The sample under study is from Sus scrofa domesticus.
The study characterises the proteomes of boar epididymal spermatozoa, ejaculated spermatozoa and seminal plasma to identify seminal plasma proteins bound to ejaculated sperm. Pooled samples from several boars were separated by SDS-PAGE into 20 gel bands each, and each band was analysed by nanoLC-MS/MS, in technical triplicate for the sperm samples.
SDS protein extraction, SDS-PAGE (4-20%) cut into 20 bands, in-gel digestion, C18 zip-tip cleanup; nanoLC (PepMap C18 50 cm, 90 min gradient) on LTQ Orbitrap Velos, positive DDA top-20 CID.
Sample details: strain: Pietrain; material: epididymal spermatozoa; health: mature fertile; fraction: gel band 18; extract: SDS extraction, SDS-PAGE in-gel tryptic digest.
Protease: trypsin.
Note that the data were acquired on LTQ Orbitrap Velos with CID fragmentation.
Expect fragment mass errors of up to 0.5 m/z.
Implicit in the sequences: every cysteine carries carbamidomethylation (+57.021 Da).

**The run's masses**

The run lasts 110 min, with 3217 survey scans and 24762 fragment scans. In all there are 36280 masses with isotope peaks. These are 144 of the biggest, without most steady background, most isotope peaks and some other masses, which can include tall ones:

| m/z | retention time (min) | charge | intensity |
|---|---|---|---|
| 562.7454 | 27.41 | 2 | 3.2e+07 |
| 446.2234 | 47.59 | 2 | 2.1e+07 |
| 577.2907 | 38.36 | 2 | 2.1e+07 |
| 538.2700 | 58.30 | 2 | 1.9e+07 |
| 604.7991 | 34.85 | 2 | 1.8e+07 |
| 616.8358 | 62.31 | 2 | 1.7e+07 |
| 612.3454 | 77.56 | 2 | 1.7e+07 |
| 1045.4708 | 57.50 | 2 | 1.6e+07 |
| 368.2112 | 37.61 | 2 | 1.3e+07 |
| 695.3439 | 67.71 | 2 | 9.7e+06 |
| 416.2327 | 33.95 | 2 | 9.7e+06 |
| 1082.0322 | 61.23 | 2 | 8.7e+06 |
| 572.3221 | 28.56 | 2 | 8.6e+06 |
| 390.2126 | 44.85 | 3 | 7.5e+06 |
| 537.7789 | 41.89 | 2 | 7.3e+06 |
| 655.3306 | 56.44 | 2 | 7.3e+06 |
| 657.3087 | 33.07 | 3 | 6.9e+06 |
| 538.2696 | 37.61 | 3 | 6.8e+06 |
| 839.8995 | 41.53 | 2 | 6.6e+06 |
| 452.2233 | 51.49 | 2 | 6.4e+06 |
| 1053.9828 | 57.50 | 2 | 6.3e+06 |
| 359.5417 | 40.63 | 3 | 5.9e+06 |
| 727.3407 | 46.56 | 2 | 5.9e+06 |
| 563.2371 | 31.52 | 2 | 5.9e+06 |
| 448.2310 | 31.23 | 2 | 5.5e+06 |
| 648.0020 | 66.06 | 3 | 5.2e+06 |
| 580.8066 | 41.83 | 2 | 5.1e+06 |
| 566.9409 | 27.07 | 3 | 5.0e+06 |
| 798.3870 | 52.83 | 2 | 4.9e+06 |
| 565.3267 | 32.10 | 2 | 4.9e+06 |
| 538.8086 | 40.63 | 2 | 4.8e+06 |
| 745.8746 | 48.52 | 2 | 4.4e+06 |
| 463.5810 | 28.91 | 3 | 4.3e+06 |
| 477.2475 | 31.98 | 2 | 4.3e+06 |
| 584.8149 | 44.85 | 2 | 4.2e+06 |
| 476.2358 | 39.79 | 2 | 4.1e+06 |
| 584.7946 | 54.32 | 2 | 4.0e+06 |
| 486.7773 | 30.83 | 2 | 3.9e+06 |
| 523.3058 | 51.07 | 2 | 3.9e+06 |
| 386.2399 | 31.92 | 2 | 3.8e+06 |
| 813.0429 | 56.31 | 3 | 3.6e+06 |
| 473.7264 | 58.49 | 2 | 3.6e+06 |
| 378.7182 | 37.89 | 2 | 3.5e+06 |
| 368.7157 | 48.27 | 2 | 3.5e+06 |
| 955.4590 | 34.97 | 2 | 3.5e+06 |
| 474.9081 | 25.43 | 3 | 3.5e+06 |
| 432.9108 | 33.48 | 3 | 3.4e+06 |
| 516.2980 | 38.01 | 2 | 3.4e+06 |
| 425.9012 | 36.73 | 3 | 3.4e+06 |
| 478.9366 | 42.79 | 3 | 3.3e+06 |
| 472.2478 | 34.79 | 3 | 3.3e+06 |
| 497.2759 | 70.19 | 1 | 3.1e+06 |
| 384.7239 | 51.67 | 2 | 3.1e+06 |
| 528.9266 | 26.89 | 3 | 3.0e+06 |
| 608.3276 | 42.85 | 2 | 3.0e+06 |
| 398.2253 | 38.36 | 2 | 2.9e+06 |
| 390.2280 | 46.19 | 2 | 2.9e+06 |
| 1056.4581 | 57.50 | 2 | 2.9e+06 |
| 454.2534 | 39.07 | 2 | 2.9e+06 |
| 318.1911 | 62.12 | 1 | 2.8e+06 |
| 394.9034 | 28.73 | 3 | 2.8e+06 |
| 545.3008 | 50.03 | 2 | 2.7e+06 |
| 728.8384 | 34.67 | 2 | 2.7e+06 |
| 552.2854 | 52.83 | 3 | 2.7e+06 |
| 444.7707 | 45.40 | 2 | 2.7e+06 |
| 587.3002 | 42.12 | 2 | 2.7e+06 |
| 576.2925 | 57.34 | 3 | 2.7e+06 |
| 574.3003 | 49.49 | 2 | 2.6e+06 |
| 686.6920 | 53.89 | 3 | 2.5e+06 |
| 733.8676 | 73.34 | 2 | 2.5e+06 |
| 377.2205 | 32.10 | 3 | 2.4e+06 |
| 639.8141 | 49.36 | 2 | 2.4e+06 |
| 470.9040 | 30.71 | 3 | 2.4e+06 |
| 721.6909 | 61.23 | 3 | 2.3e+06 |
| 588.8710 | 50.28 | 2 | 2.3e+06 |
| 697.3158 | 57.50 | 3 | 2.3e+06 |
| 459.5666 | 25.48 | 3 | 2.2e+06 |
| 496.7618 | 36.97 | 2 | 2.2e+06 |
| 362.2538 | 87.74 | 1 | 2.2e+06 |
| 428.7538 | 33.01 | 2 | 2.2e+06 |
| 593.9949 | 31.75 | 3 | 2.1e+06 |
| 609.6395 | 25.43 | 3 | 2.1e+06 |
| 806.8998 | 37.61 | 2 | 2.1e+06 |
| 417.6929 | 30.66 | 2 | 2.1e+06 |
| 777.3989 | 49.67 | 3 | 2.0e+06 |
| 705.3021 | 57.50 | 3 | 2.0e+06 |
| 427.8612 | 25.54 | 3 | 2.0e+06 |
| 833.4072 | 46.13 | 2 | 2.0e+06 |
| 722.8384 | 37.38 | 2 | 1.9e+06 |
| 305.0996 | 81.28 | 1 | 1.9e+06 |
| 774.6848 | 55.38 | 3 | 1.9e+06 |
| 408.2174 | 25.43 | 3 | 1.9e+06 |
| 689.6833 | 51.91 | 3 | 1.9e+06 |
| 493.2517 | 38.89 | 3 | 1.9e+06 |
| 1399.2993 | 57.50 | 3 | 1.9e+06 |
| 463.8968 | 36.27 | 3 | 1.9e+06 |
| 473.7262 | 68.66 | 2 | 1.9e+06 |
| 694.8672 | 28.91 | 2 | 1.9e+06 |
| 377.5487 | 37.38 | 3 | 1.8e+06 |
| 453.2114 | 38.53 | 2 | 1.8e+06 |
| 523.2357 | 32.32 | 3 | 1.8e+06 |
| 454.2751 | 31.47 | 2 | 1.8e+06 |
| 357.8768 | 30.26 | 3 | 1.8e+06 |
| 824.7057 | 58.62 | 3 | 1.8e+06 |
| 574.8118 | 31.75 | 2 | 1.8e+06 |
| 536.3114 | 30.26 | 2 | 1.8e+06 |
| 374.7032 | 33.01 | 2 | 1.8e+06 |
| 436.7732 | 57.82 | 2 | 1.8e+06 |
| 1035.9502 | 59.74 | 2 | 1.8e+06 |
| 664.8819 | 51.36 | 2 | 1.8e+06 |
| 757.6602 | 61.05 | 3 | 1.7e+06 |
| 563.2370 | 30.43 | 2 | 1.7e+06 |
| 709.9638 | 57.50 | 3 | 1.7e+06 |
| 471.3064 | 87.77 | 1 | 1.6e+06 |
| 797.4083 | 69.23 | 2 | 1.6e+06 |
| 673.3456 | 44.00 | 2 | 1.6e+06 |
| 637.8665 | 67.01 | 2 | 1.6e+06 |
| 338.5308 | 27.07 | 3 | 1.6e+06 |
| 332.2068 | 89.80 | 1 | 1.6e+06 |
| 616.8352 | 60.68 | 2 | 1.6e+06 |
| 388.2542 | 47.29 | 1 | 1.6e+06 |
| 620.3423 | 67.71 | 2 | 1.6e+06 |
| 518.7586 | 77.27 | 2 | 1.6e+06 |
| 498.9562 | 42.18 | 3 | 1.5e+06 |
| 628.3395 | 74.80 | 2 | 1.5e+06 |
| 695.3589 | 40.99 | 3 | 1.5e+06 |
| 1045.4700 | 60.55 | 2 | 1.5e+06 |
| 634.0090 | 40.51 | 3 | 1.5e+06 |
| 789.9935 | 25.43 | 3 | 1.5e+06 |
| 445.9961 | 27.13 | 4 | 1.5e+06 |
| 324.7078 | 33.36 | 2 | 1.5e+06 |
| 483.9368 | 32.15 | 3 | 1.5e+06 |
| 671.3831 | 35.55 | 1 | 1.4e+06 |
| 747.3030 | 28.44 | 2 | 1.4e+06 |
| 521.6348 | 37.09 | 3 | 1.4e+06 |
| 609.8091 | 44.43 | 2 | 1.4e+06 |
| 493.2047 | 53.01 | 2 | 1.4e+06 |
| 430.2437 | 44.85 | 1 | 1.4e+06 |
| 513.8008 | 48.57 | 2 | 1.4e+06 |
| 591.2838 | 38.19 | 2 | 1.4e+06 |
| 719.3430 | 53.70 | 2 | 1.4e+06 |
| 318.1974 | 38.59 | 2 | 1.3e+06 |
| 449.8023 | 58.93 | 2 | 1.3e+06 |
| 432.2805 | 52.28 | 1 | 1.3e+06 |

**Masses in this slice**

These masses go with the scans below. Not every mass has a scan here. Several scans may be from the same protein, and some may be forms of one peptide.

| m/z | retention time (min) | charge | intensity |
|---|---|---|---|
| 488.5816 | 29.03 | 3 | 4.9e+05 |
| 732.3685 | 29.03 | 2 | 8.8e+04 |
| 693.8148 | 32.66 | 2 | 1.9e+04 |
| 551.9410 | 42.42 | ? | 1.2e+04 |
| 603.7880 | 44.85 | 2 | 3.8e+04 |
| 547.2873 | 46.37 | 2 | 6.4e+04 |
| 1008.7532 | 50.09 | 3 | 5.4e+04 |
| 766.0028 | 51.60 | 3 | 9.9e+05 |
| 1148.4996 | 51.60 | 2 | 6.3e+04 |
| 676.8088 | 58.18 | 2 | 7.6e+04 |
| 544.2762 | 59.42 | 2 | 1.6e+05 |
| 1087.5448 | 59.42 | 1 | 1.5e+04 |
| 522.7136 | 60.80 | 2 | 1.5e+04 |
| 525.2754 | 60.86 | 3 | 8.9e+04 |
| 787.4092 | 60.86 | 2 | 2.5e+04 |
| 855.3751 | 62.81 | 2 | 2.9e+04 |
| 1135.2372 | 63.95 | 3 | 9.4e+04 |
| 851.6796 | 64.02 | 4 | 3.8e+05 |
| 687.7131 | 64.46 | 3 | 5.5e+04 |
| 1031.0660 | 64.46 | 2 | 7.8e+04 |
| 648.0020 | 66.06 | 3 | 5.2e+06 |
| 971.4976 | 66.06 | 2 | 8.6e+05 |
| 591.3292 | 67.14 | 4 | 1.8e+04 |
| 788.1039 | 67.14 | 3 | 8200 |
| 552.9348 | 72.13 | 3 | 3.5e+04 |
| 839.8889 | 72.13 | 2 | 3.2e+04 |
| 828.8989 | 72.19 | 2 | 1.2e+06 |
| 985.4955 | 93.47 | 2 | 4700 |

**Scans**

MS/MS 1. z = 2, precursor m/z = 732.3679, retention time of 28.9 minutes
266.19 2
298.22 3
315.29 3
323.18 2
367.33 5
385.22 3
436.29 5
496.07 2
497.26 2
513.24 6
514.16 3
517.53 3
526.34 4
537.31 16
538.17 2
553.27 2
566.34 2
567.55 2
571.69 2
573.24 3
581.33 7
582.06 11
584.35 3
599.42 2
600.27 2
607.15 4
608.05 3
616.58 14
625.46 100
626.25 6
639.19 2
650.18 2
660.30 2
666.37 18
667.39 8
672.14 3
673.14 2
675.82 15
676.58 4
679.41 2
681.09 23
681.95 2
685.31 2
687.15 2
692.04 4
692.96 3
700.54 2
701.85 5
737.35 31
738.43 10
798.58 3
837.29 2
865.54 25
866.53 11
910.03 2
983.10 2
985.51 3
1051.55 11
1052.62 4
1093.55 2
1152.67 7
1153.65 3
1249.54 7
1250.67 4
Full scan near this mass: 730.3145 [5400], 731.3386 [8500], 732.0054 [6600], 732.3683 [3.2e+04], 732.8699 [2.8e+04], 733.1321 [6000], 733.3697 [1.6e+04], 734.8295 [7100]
Matched peaks:
y3: 436.29
y4: 537.31
y5: 666.37
y6: 737.35
y7: 865.54
y8: 1051.55
y8(2+): 526.34
y9: 1152.67
y10(2+): 625.46
y11(2+): 675.82
b5: 599.42
b7: 798.58
y10-H2O(2+): 616.58
b5-H2O: 581.33
a4: 385.22
y4 isotope: 538.17
y5 isotope: 667.39
y6 isotope: 738.43
y7 isotope: 866.53
y8 isotope: 1052.62
y9 isotope: 1153.65
Best candidate: LTPTWKAETTCR
Probability correct: 99%
Source protein: Acrosin-binding protein (ACRBP, Q29016)

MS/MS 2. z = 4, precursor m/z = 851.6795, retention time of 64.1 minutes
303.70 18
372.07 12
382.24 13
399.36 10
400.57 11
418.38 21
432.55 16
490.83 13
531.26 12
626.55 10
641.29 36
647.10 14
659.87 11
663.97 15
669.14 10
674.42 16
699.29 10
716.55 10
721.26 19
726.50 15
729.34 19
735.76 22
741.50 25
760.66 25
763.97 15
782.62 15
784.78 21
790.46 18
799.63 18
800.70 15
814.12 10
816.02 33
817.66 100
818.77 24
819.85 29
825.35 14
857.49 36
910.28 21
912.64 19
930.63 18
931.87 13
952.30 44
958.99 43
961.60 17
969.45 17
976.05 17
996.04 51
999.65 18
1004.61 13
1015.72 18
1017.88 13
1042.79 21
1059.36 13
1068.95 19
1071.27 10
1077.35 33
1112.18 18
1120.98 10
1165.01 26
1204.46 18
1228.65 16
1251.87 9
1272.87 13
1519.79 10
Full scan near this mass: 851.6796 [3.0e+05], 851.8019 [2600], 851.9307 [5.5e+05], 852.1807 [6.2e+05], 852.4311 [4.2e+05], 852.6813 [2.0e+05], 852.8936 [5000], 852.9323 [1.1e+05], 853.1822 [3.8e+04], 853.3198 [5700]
Matched peaks:
y4: 418.38
y5: 531.26
y7: 760.66
y8: 817.66
y9: 930.63
y10: 1017.88
y11: 1165.01
y12: 1251.87
y12(2+): 626.55
b17(3+): 647.10
b19(2+): 1077.35
b20(2+): 1120.98
y8-H2O: 799.63
y9-H2O: 912.64
y10-H2O: 999.65
b3-H2O: 399.36
y8 isotope: 818.77
Best candidate: QQCDNSHKTPFISPLLASQSM[Oxidation]SIGTQIGTLK
Probability correct: 90%
Source protein: Acrosin-binding protein (ACRBP, Q29016)

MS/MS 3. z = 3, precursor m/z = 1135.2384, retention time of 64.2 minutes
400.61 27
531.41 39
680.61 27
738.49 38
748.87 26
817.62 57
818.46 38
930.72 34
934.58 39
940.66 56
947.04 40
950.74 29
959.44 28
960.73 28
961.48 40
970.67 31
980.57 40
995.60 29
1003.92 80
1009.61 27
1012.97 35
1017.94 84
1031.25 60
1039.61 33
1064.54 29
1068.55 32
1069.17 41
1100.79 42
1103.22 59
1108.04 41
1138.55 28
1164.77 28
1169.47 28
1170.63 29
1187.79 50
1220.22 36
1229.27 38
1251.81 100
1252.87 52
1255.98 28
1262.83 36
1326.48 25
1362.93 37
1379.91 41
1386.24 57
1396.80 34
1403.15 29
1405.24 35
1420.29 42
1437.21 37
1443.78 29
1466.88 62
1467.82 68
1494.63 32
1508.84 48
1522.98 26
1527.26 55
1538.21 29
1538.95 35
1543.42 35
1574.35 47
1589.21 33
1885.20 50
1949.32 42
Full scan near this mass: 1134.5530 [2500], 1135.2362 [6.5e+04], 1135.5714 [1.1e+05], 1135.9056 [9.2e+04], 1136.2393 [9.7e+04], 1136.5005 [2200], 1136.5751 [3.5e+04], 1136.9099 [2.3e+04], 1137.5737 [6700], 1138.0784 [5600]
Same neutral mass as scan 2, in a different charge state and at about the same time. Recurring here: that scan's y5, y8, y9, y11 and y12.
Matched peaks:
y5: 531.41
y8: 817.62
y9: 930.72
y11: 1164.77
y12: 1251.81
y14: 1466.88
y20(2+): 1031.25
y28(2+): 1494.63
y29(2+): 1574.35
b18(2+): 1012.97
b8-H2O: 980.57
b17-H2O(2+): 960.73
b28-H2O(3+) or b28-NH3(3+): 1009.61
y13 or y26(2+): 1379.91
b26(2+) or y27(2+): 1437.21
y8 isotope: 818.46
y12 isotope: 1252.87
y14 isotope: 1467.82
Best candidate: QQCDNSHKTPFISPLLASQSM[Oxidation]SIGTQIGTLK
Probability correct: 90%
Source protein: Acrosin-binding protein (ACRBP, Q29016)

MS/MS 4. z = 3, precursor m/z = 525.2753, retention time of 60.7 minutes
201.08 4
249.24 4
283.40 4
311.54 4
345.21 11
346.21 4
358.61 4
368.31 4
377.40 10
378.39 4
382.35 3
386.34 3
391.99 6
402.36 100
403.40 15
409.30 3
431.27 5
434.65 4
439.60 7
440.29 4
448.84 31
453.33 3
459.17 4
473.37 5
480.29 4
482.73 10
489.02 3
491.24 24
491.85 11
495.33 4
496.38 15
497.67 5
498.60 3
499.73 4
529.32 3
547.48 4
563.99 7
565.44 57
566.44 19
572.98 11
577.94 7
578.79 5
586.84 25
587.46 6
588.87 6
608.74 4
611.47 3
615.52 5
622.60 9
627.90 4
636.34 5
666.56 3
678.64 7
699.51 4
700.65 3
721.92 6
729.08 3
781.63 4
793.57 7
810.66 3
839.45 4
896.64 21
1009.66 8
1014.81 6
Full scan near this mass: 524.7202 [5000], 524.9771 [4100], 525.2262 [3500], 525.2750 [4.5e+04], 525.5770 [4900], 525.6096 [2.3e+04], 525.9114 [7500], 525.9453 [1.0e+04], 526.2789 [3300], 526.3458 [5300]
Matched peaks:
y3: 345.21
y4: 402.36
y5: 565.44
y6: 678.64
y7: 793.57
y9(2+): 482.73
y10(2+): 563.99
b5: 611.47
b7: 781.63
b8: 896.64
b8(2+): 448.84
b9: 1009.66
b10(2+): 586.84
b11(2+): 615.52
b9-H2O(2+) or y13(3+): 496.38
y4 isotope: 403.40
y5 isotope: 566.44
Best candidate: SGRFYGLDLYGGLR
Probability correct: 99%
Source protein: Acrosin-binding protein (ACRBP, Q29016)

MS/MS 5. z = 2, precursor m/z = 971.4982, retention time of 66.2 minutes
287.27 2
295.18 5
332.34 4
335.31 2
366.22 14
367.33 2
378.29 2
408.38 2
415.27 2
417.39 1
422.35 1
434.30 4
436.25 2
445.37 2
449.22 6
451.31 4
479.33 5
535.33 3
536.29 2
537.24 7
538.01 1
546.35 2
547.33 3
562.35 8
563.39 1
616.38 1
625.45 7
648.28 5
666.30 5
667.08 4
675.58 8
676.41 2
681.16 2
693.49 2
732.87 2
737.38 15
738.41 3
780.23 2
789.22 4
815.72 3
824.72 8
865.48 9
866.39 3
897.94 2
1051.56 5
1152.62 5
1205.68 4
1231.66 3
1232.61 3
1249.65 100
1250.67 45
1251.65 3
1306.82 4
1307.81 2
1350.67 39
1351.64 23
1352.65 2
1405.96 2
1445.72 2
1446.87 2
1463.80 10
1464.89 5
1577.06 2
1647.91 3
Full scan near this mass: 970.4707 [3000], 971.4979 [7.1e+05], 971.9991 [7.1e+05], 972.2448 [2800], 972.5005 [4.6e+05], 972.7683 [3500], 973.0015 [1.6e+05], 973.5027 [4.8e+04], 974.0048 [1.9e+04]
Relative to scan 1, this peptide measures about 478.26 Da heavier. The peaks in common include that scan's y3, y4, y5, y6, y7, y8, y9 and y10(2+).
Matched peaks:
y3: 436.25
y4: 537.24
y5: 666.30
y6: 737.38
y7: 865.48
y8: 1051.56
y9: 1152.62
y10: 1249.65
y10(2+): 625.45
y11: 1350.67
y12: 1463.80
y14: 1647.91
y14(2+): 824.72
b2: 295.18
b3: 366.22
b4: 479.33
b6: 693.49
b10: 1205.68
b12: 1405.96
y5-H2O: 648.28
y10-H2O: 1231.66
y10-NH3: 1232.61
y12-H2O: 1445.72
y12-NH3: 1446.87
b6-H2O: 675.58
a4: 451.31
b3 isotope: 367.33
b6-H2O isotope: 676.41
y6 isotope: 738.41
y7 isotope: 866.39
y10 isotope: 1250.67
y11 isotope: 1351.64
y12 isotope: 1464.89
Best candidate: FFALLTPTWKAETTCR
Probability correct: 99%
Source protein: Acrosin-binding protein (ACRBP, Q29016)

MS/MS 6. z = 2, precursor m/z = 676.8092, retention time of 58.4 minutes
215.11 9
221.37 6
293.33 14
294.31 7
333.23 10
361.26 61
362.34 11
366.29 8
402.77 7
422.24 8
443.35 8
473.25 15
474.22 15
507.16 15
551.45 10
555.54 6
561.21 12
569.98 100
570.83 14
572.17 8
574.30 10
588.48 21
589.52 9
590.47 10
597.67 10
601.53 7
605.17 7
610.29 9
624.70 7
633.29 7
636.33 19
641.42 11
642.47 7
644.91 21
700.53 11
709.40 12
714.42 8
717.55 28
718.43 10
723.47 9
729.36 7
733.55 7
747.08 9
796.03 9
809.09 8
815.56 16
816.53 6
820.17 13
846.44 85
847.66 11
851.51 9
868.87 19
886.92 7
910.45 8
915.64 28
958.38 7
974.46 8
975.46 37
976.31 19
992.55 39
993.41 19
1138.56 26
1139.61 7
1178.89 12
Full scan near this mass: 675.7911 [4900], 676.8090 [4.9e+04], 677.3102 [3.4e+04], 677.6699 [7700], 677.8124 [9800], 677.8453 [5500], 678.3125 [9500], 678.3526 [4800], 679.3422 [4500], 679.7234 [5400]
Matched peaks:
y2: 361.26
y4: 588.48
y5: 717.55
y6: 846.44
y7: 975.46
y8: 1138.56
y8(2+): 569.98
b2: 215.11
b4: 507.16
b5: 636.33
b8: 992.55
y7-NH3: 958.38
b8-H2O: 974.46
y2 isotope: 362.34
y4 isotope: 589.52
y5 isotope: 718.43
y7 isotope: 976.31
b8 isotope: 993.41
y8 isotope: 1139.61
Best candidate: DVYEEENIWR
Probability correct: 99%
Source protein: Acrosin-binding protein (ACRBP, Q29016)

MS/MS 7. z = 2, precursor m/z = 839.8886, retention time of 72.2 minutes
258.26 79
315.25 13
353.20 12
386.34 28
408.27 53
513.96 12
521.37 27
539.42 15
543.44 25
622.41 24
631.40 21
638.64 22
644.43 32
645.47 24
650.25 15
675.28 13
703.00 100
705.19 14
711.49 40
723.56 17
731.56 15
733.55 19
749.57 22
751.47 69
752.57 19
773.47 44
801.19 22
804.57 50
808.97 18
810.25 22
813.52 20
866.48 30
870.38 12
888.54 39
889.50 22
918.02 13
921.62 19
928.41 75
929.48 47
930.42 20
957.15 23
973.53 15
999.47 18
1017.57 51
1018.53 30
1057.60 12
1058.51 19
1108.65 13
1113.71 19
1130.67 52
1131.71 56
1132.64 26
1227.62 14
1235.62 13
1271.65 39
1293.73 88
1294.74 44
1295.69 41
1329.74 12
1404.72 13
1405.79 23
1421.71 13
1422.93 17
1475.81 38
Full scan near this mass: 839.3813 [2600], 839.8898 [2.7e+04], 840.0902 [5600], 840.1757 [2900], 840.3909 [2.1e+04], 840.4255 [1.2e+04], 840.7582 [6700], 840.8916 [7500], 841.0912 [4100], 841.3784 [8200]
Matched peaks:
y4: 408.27
y5: 521.37
y6: 622.41
y7: 751.47
y8: 866.48
y9: 1017.57
y10: 1130.67
y11: 1293.73
y12: 1421.71
y12(2+): 711.49
y13(2+): 804.57
b2: 258.26
b3: 386.34
b6: 813.52
b7: 928.41
b8: 1057.60
b10: 1271.65
b12: 1475.81
y12-NH3: 1404.72
b5-H2O: 644.43
y7 isotope: 752.57
b7 isotope: 929.48
y9 isotope: 1018.53
y11 isotope: 1294.74
Best candidate: AWQYLEDETLGFGK and a sodium ion in place of a proton (+21.982 Da), position not fixed by the fragments
Probability correct: 90%
Source protein: Acrosin-binding protein (ACRBP, Q29016)

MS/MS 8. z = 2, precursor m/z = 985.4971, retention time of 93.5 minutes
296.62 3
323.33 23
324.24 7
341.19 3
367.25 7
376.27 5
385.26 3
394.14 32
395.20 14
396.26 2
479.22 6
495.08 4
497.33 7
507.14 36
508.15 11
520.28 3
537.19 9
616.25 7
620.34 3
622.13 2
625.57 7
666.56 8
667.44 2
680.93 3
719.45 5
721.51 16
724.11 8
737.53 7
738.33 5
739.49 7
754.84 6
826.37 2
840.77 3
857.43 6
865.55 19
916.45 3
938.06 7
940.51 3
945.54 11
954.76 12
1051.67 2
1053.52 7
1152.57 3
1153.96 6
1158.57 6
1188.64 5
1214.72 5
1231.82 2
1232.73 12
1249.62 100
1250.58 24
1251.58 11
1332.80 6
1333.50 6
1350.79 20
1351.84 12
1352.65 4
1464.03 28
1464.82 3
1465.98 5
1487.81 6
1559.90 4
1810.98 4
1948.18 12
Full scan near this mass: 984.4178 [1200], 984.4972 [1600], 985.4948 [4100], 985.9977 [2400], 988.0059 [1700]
Relative to scan 5, the neutral mass is about 28.00 Da heavier. Recurring here: that scan's y6, y7, y8, y9, y10, y10(2+), y11 and y12. Shifted by that mass: that scan's b2 to 323.33, b3 to 394.14, b4 to 507.14, b6 to 721.51.
Matched peaks:
y4: 537.19
y5: 666.56
y6: 737.53
y7: 865.55
y8: 1051.67
y9: 1152.57
y10: 1249.62
y10(2+): 625.57
y11: 1350.79
y12: 1464.03
b2: 323.33
b3: 394.14
b4: 507.14
b5: 620.34
b6: 721.51
y4-NH3: 520.28
y6-H2O: 719.45
y10-H2O: 1231.82
y10-NH3: 1232.73
y11-H2O: 1332.80
y13-NH3: 1559.90
b3-H2O: 376.27
b4 isotope: 508.15
y5 isotope: 667.44
y10 isotope: 1250.58
y11 isotope: 1351.84
Best candidate: [Formyl]-FFALLTPTWKAETTCR
Probability correct: 90%
Source protein: Acrosin-binding protein (ACRBP, Q29016)

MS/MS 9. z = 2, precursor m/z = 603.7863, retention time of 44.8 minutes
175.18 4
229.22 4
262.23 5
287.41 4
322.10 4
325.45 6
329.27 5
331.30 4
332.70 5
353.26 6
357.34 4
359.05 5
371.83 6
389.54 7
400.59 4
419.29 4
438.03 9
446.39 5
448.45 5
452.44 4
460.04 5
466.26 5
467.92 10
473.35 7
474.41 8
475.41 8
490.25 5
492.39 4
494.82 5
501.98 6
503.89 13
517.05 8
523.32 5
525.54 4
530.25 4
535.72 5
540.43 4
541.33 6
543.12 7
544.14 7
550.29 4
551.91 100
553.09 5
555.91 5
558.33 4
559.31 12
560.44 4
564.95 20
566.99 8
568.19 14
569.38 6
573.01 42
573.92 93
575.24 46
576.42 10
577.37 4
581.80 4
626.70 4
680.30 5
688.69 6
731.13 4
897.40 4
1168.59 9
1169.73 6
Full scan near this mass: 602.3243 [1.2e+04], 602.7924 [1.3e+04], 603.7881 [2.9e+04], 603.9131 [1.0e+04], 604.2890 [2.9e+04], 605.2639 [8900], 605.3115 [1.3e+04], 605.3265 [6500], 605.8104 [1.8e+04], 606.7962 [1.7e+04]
Matched peaks: none
Best candidate: no peptide assigned

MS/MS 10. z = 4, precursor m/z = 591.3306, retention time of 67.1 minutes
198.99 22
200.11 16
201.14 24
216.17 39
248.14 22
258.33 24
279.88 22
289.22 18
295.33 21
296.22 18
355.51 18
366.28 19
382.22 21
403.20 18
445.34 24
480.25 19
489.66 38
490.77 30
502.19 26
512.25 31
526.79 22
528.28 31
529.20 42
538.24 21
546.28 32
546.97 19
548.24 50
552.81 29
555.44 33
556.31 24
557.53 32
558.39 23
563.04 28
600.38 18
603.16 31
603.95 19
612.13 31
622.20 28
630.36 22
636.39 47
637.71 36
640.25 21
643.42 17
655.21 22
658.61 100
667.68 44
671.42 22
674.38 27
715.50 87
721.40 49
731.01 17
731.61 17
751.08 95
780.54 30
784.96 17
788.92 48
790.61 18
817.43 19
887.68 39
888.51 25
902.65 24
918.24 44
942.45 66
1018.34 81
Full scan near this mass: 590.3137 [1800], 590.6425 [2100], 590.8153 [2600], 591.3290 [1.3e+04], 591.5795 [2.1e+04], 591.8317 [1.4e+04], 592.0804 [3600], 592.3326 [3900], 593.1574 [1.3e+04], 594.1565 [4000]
Matched peaks:
y4: 445.34
y5(2+): 279.88
y6: 671.42
y10(2+): 546.28
y11(2+): 603.16
y13(2+): 731.01
y14(2+): 788.92
y16(3+): 612.13
y17(3+): 655.21
b2: 201.14
b5: 529.20
b11(2+): 636.39
b13(2+): 721.40
b4-H2O: 382.22
b6-H2O: 640.25
Best candidate: ISQAEEEDQQLLGHLLLVAKK
Probability correct: 99%
Source protein: Histidine triad nucleotide binding protein 2 (HINT2, A0A4X1VTQ0)

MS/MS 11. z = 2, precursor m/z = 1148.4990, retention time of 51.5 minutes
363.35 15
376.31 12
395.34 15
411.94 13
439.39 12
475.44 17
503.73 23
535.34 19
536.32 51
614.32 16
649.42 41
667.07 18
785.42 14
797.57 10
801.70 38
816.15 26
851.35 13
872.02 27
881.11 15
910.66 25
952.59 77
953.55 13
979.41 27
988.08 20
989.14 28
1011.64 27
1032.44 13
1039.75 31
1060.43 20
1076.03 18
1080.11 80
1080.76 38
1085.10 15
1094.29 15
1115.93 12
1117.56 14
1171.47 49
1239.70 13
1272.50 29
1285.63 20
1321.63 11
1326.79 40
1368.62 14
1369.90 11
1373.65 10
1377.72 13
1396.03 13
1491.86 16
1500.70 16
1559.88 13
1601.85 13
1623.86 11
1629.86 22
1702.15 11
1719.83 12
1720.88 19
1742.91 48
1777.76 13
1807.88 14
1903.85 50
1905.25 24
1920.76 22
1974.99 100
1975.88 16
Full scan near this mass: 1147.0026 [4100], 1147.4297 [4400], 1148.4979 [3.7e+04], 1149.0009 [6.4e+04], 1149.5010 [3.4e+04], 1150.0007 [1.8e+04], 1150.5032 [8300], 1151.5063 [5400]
Matched peaks:
y3: 376.31
y4: 536.32
y5: 649.42
y7: 910.66
y8: 1011.64
y9: 1171.47
y10: 1272.50
y11: 1373.65
y12: 1559.88
y13: 1719.83
y15: 1903.85
y15(2+): 952.59
y16: 1974.99
y16(2+): 988.08
y18(2+): 1080.11
b11: 1285.63
b13: 1500.70
b15(2+): 881.11
b16: 1920.76
b12-H2O: 1368.62
b14-H2O: 1629.86
b15-H2O: 1742.91
y16 isotope: 1975.88
Best candidate: HPSAPSCWTTCTNFLCTQK
Probability correct: 99%
Source protein: Proteolipid protein 2 (A0A8D1NYW4)

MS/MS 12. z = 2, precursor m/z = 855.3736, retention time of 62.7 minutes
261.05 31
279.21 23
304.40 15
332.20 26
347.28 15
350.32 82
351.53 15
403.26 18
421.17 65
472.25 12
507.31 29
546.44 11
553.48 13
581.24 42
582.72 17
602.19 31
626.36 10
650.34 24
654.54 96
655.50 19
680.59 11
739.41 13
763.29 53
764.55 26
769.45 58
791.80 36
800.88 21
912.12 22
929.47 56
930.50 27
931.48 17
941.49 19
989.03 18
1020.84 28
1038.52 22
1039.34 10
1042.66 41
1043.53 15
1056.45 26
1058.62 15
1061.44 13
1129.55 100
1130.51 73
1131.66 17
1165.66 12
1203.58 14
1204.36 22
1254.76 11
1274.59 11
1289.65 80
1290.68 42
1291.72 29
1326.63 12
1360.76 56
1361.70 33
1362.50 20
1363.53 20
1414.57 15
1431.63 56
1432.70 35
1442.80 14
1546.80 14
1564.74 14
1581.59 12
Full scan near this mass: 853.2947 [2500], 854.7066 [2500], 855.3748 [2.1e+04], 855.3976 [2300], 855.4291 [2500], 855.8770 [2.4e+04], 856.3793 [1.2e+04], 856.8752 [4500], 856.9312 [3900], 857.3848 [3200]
Matched peaks:
y3: 347.28
y4: 507.31
y5: 654.54
y6: 769.45
y7: 929.47
y8: 1042.66
y9: 1129.55
y10: 1289.65
y11: 1360.76
y12: 1431.63
b2: 279.21
b3: 350.32
b4: 421.17
b5: 581.24
b8: 941.49
b9: 1056.45
b10: 1203.58
b11: 1363.53
y12-NH3: 1414.57
b3-H2O: 332.20
b4-H2O: 403.26
b6-H2O: 650.34
b9-H2O: 1038.52
a5: 553.48
y5 isotope: 655.50
y7 isotope: 930.50
b9-H2O isotope: 1039.34
y8 isotope: 1043.53
y9 isotope: 1130.51
y10 isotope: 1290.68
y11 isotope: 1361.70
y12 isotope: 1432.70
Best candidate: [Formyl]-HLAACSLCDFCSLK
Probability correct: 65%
Source protein: Acrosin-binding protein (ACRBP, Q29016), if the peptide is right

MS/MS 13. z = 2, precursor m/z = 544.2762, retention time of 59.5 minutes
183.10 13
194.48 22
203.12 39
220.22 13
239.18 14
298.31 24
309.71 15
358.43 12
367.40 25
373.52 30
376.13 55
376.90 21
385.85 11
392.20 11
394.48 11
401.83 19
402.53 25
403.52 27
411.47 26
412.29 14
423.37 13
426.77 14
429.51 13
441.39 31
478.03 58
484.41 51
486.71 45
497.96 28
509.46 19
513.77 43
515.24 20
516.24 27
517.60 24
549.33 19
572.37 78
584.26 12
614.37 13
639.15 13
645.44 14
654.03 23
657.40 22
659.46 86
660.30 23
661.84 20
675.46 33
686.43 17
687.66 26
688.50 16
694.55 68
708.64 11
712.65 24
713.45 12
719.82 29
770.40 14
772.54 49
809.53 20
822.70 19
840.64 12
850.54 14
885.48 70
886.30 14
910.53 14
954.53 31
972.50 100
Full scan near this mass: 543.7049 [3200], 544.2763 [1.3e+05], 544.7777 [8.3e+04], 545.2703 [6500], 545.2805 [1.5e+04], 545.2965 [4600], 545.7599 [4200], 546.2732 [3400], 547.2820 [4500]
Matched peaks:
y2: 203.12
y5: 516.24
y7: 712.65
y8: 840.64
b3: 376.13
b5: 572.37
b6: 659.46
b7: 772.54
b8: 885.48
b9: 972.50
y9-NH3: 910.53
b9-H2O: 954.53
a2: 220.22
b6 isotope: 660.30
b8 isotope: 886.30
Best candidate: CSQPVSILSP
Probability correct: 99%
Source protein: Acrosin-binding protein (ACRBP, Q29016)

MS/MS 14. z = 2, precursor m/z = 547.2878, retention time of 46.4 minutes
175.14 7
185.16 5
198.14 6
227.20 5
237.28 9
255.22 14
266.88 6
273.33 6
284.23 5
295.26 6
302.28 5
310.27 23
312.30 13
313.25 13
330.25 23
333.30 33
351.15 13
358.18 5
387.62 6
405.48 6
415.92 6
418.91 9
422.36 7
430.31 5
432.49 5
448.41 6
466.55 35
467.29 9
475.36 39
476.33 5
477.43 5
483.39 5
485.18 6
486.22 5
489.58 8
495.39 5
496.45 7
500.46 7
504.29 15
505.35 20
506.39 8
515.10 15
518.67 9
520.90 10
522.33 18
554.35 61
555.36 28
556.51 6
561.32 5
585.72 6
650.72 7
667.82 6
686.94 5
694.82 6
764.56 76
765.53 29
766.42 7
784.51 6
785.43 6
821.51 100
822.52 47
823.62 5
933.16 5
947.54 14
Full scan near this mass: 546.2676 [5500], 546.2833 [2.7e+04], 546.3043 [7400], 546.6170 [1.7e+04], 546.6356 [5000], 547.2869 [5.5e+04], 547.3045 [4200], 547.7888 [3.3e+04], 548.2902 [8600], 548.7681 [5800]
Matched peaks:
y2: 310.27
y4: 554.35
y6: 764.56
y7: 821.51
y8(2+): 475.36
b3: 273.33
b4: 330.25
b8: 784.51
b9: 947.54
b3-H2O: 255.22
b4-H2O: 312.30
b6-H2O: 522.33
a4: 302.28
y4 isotope: 555.36
y6 isotope: 765.53
y7 isotope: 822.52
Best candidate: GSQGPLPFYK
Probability correct: 99%
Source protein: Mitochondrial dicarboxylate carrier (A0A8D1ZFS0)

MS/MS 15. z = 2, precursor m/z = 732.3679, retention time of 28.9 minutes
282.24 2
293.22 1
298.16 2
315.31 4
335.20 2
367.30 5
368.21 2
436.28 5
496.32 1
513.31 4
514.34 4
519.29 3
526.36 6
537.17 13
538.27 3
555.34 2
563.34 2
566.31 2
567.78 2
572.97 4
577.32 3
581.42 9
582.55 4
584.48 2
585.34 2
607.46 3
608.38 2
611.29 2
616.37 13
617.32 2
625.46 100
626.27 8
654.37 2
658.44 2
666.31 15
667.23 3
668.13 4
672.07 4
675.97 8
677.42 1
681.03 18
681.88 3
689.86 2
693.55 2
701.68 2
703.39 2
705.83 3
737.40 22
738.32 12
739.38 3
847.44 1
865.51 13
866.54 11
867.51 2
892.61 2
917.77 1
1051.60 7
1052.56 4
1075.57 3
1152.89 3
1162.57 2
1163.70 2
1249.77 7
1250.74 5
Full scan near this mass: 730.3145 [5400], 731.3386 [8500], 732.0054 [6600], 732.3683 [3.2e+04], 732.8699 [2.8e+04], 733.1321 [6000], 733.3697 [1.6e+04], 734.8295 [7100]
Same precursor as scan 1 and at about the same time. Recurring here: scan 1's y4, y5, y6, y7, y8, y8(2+), y10(2+) and y11(2+).
Matched peaks:
y2: 335.20
y3: 436.28
y4: 537.17
y5: 666.31
y6: 737.40
y7: 865.51
y8: 1051.60
y8(2+): 526.36
y10: 1249.77
y10(2+): 625.46
y11(2+): 675.97
y4-H2O: 519.29
y10-H2O(2+): 616.37
b5-H2O: 581.42
y4 isotope: 538.27
b5-H2O isotope: 582.55
y5 isotope: 667.23
y6 isotope: 738.32
y8 isotope: 1052.56
y10 isotope: 1250.74
Best candidate: LTPTWKAETTCR
Probability correct: 99%
Source protein: Acrosin-binding protein (ACRBP, Q29016)

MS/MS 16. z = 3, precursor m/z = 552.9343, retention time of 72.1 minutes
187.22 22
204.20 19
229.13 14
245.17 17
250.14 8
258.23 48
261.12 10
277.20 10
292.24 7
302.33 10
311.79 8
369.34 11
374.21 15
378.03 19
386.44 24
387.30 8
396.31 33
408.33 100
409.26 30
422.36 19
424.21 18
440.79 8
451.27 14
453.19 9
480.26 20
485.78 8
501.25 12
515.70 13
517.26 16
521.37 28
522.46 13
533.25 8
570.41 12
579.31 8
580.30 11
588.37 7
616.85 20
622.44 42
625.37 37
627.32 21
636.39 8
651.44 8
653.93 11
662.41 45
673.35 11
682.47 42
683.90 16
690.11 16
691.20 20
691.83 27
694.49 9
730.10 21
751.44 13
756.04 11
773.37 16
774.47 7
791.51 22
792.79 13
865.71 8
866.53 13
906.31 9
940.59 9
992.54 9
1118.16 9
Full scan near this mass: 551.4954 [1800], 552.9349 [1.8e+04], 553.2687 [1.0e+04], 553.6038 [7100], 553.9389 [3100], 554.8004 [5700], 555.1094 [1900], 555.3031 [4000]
Against scan 7, the neutral mass is about 21.98 Da lighter. The peaks in common include that scan's b2, y4, y5, y6, y7 and y8. Moved by the same mass: scan 7's b6 to 791.51.
Matched peaks:
y2: 204.20
y4: 408.33
y5: 521.37
y6: 622.44
y6(2+): 311.79
y7: 751.44
y8: 866.53
y11(2+): 636.39
b2: 258.23
b5: 662.41
b6: 791.51
b6(2+): 396.31
b10(2+): 625.37
b11(2+): 653.93
b13(2+): 756.04
y2-NH3: 187.22
y4 isotope: 409.26
y5 isotope: 522.46
Best candidate: AWQYLEDETLGFGK
Probability correct: 99%
Source protein: Acrosin-binding protein (ACRBP, Q29016)

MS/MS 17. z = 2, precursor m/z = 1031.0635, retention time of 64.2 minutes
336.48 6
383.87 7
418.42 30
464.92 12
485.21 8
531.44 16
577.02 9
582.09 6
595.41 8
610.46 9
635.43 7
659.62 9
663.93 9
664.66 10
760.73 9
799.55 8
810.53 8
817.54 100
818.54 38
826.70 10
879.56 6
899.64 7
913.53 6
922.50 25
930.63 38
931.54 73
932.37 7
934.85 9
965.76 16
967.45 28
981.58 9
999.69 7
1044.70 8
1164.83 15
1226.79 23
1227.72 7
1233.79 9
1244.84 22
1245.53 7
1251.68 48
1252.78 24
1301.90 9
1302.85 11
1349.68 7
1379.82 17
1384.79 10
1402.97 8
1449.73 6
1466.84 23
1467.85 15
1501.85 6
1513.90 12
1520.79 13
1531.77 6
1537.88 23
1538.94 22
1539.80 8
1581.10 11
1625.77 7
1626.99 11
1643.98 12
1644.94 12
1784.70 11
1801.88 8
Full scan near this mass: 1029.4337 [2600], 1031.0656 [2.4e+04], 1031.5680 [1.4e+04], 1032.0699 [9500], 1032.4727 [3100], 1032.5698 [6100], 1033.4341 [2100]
Relative to scan 2, the neutral mass is about 1342.58 Da lighter. Recurring here: that scan's y4, y5, y8, y9, y11 and y12.
Matched peaks:
y4: 418.42
y5: 531.44
y6: 659.62
y8: 817.54
y9: 930.63
y11: 1164.83
y12: 1251.68
y13: 1379.82
y14: 1466.84
y15: 1537.88
b6: 595.41
b8: 810.53
b10: 1044.70
b12: 1244.84
b13: 1301.90
b14: 1402.97
b16: 1643.98
b18: 1801.88
y8-H2O: 799.55
y9-NH3: 913.53
y10-H2O: 999.69
y12-H2O: 1233.79
y14-NH3: 1449.73
y15-NH3: 1520.79
y19-H2O(2+): 965.76
b9-H2O: 879.56
b12-H2O: 1226.79
b14-H2O: 1384.79
b15-NH3: 1513.90
b16-NH3: 1626.99
y7 or y15-H2O(2+): 760.73
y8 isotope: 818.54
y12 isotope: 1252.78
y14 isotope: 1467.85
y15 isotope: 1538.94
b16 isotope: 1644.94
Best candidate: ISPLLASQSM[Oxidation]SIGTQIGTLK
Probability correct: 99%
Source protein: Acrosin-binding protein (ACRBP, Q29016)

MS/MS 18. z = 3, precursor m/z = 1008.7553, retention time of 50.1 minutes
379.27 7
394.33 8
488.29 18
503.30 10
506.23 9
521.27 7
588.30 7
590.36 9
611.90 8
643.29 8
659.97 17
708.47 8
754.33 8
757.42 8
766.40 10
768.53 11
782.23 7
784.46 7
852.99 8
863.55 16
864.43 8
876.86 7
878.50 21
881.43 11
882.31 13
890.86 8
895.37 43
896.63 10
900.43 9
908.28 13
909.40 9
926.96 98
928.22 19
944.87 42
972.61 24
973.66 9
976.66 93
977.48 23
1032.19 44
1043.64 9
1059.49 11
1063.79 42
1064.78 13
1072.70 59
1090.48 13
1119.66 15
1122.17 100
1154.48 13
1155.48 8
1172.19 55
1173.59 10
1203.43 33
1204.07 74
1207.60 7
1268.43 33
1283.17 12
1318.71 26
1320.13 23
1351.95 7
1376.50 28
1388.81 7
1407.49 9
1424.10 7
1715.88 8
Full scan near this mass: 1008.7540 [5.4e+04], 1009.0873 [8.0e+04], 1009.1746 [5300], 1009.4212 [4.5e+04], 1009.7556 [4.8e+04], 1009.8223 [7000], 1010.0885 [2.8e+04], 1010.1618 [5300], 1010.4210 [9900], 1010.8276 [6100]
Matched peaks:
y5: 757.42
y5(2+): 379.27
y7: 972.61
y10: 1318.71
y10(2+): 659.97
y13(2+): 878.50
y14(2+): 926.96
y16(2+): 1072.70
y17(2+): 1122.17
y18(2+): 1203.43
y19(2+): 1268.43
y21(2+): 1376.50
b6: 782.23
b7: 881.43
y16-H2O(2+): 1063.79
b7-H2O: 863.55
b9-H2O: 1154.48
a6: 754.33
b7-H2O isotope: 864.43
y7 isotope: 973.66
Best candidate: ICDTEYVQYPNYCAFKSQQCM[Oxidation]M[Oxidation]R
Probability correct: 99%
Source protein: Acrosin-binding protein (ACRBP, Q29016)

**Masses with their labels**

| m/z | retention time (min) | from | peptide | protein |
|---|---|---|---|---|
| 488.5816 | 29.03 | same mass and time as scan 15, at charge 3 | LTPTWKAETTCR | ACRBP |
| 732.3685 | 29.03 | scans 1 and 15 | LTPTWKAETTCR | ACRBP |
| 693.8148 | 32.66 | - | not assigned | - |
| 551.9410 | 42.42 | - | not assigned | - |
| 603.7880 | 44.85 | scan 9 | not assigned | - |
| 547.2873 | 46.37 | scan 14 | GSQGPLPFYK | Mitochondrial dicarboxylate carrier (A0A8D1ZFS0) |
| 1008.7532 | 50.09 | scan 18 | ICDTEYVQYPNYCAFKSQQCM[Oxidation]M[Oxidation]R | ACRBP |
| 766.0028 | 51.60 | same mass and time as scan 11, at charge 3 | HPSAPSCWTTCTNFLCTQK | Proteolipid protein 2 (A0A8D1NYW4) |
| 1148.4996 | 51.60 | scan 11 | HPSAPSCWTTCTNFLCTQK | Proteolipid protein 2 (A0A8D1NYW4) |
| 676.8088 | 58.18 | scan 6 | DVYEEENIWR | ACRBP |
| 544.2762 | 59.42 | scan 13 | CSQPVSILSP | ACRBP |
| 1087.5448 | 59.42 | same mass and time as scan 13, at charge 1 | CSQPVSILSP | ACRBP |
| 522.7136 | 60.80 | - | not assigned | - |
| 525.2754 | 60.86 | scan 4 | SGRFYGLDLYGGLR | ACRBP |
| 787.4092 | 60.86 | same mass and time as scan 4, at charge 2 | SGRFYGLDLYGGLR | ACRBP |
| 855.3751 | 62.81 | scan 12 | [Formyl]-HLAACSLCDFCSLK (uncertain) | ACRBP, if the peptide is right |
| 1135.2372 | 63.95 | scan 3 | QQCDNSHKTPFISPLLASQSM[Oxidation]SIGTQIGTLK | ACRBP |
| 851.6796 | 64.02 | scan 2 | QQCDNSHKTPFISPLLASQSM[Oxidation]SIGTQIGTLK | ACRBP |
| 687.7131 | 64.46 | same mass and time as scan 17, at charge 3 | ISPLLASQSM[Oxidation]SIGTQIGTLK | ACRBP |
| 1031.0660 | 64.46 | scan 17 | ISPLLASQSM[Oxidation]SIGTQIGTLK | ACRBP |
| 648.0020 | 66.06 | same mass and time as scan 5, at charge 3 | FFALLTPTWKAETTCR | ACRBP |
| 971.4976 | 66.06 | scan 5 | FFALLTPTWKAETTCR | ACRBP |
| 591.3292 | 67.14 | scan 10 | ISQAEEEDQQLLGHLLLVAKK | HINT2 |
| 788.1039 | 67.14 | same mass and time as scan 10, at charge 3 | ISQAEEEDQQLLGHLLLVAKK | HINT2 |
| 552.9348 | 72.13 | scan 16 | AWQYLEDETLGFGK | ACRBP |
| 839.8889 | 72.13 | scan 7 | AWQYLEDETLGFGK plus a sodium ion in place of a proton (+21.982 Da), site not determined | ACRBP |
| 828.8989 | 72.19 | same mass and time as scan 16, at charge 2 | AWQYLEDETLGFGK | ACRBP |
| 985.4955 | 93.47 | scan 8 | [Formyl]-FFALLTPTWKAETTCR | ACRBP |

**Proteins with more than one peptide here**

- Scans 1, 2, 3, 4, 5, 6, 7, 8, 13, 15, 16, 17 and 18: 9 peptides of Acrosin-binding protein (ACRBP, Q29016). These scans cover residues 46-61, 123-132, 296-305, 341-354, 390-434 and 472-494 of its 539 residues. Scan 12 may belong here too.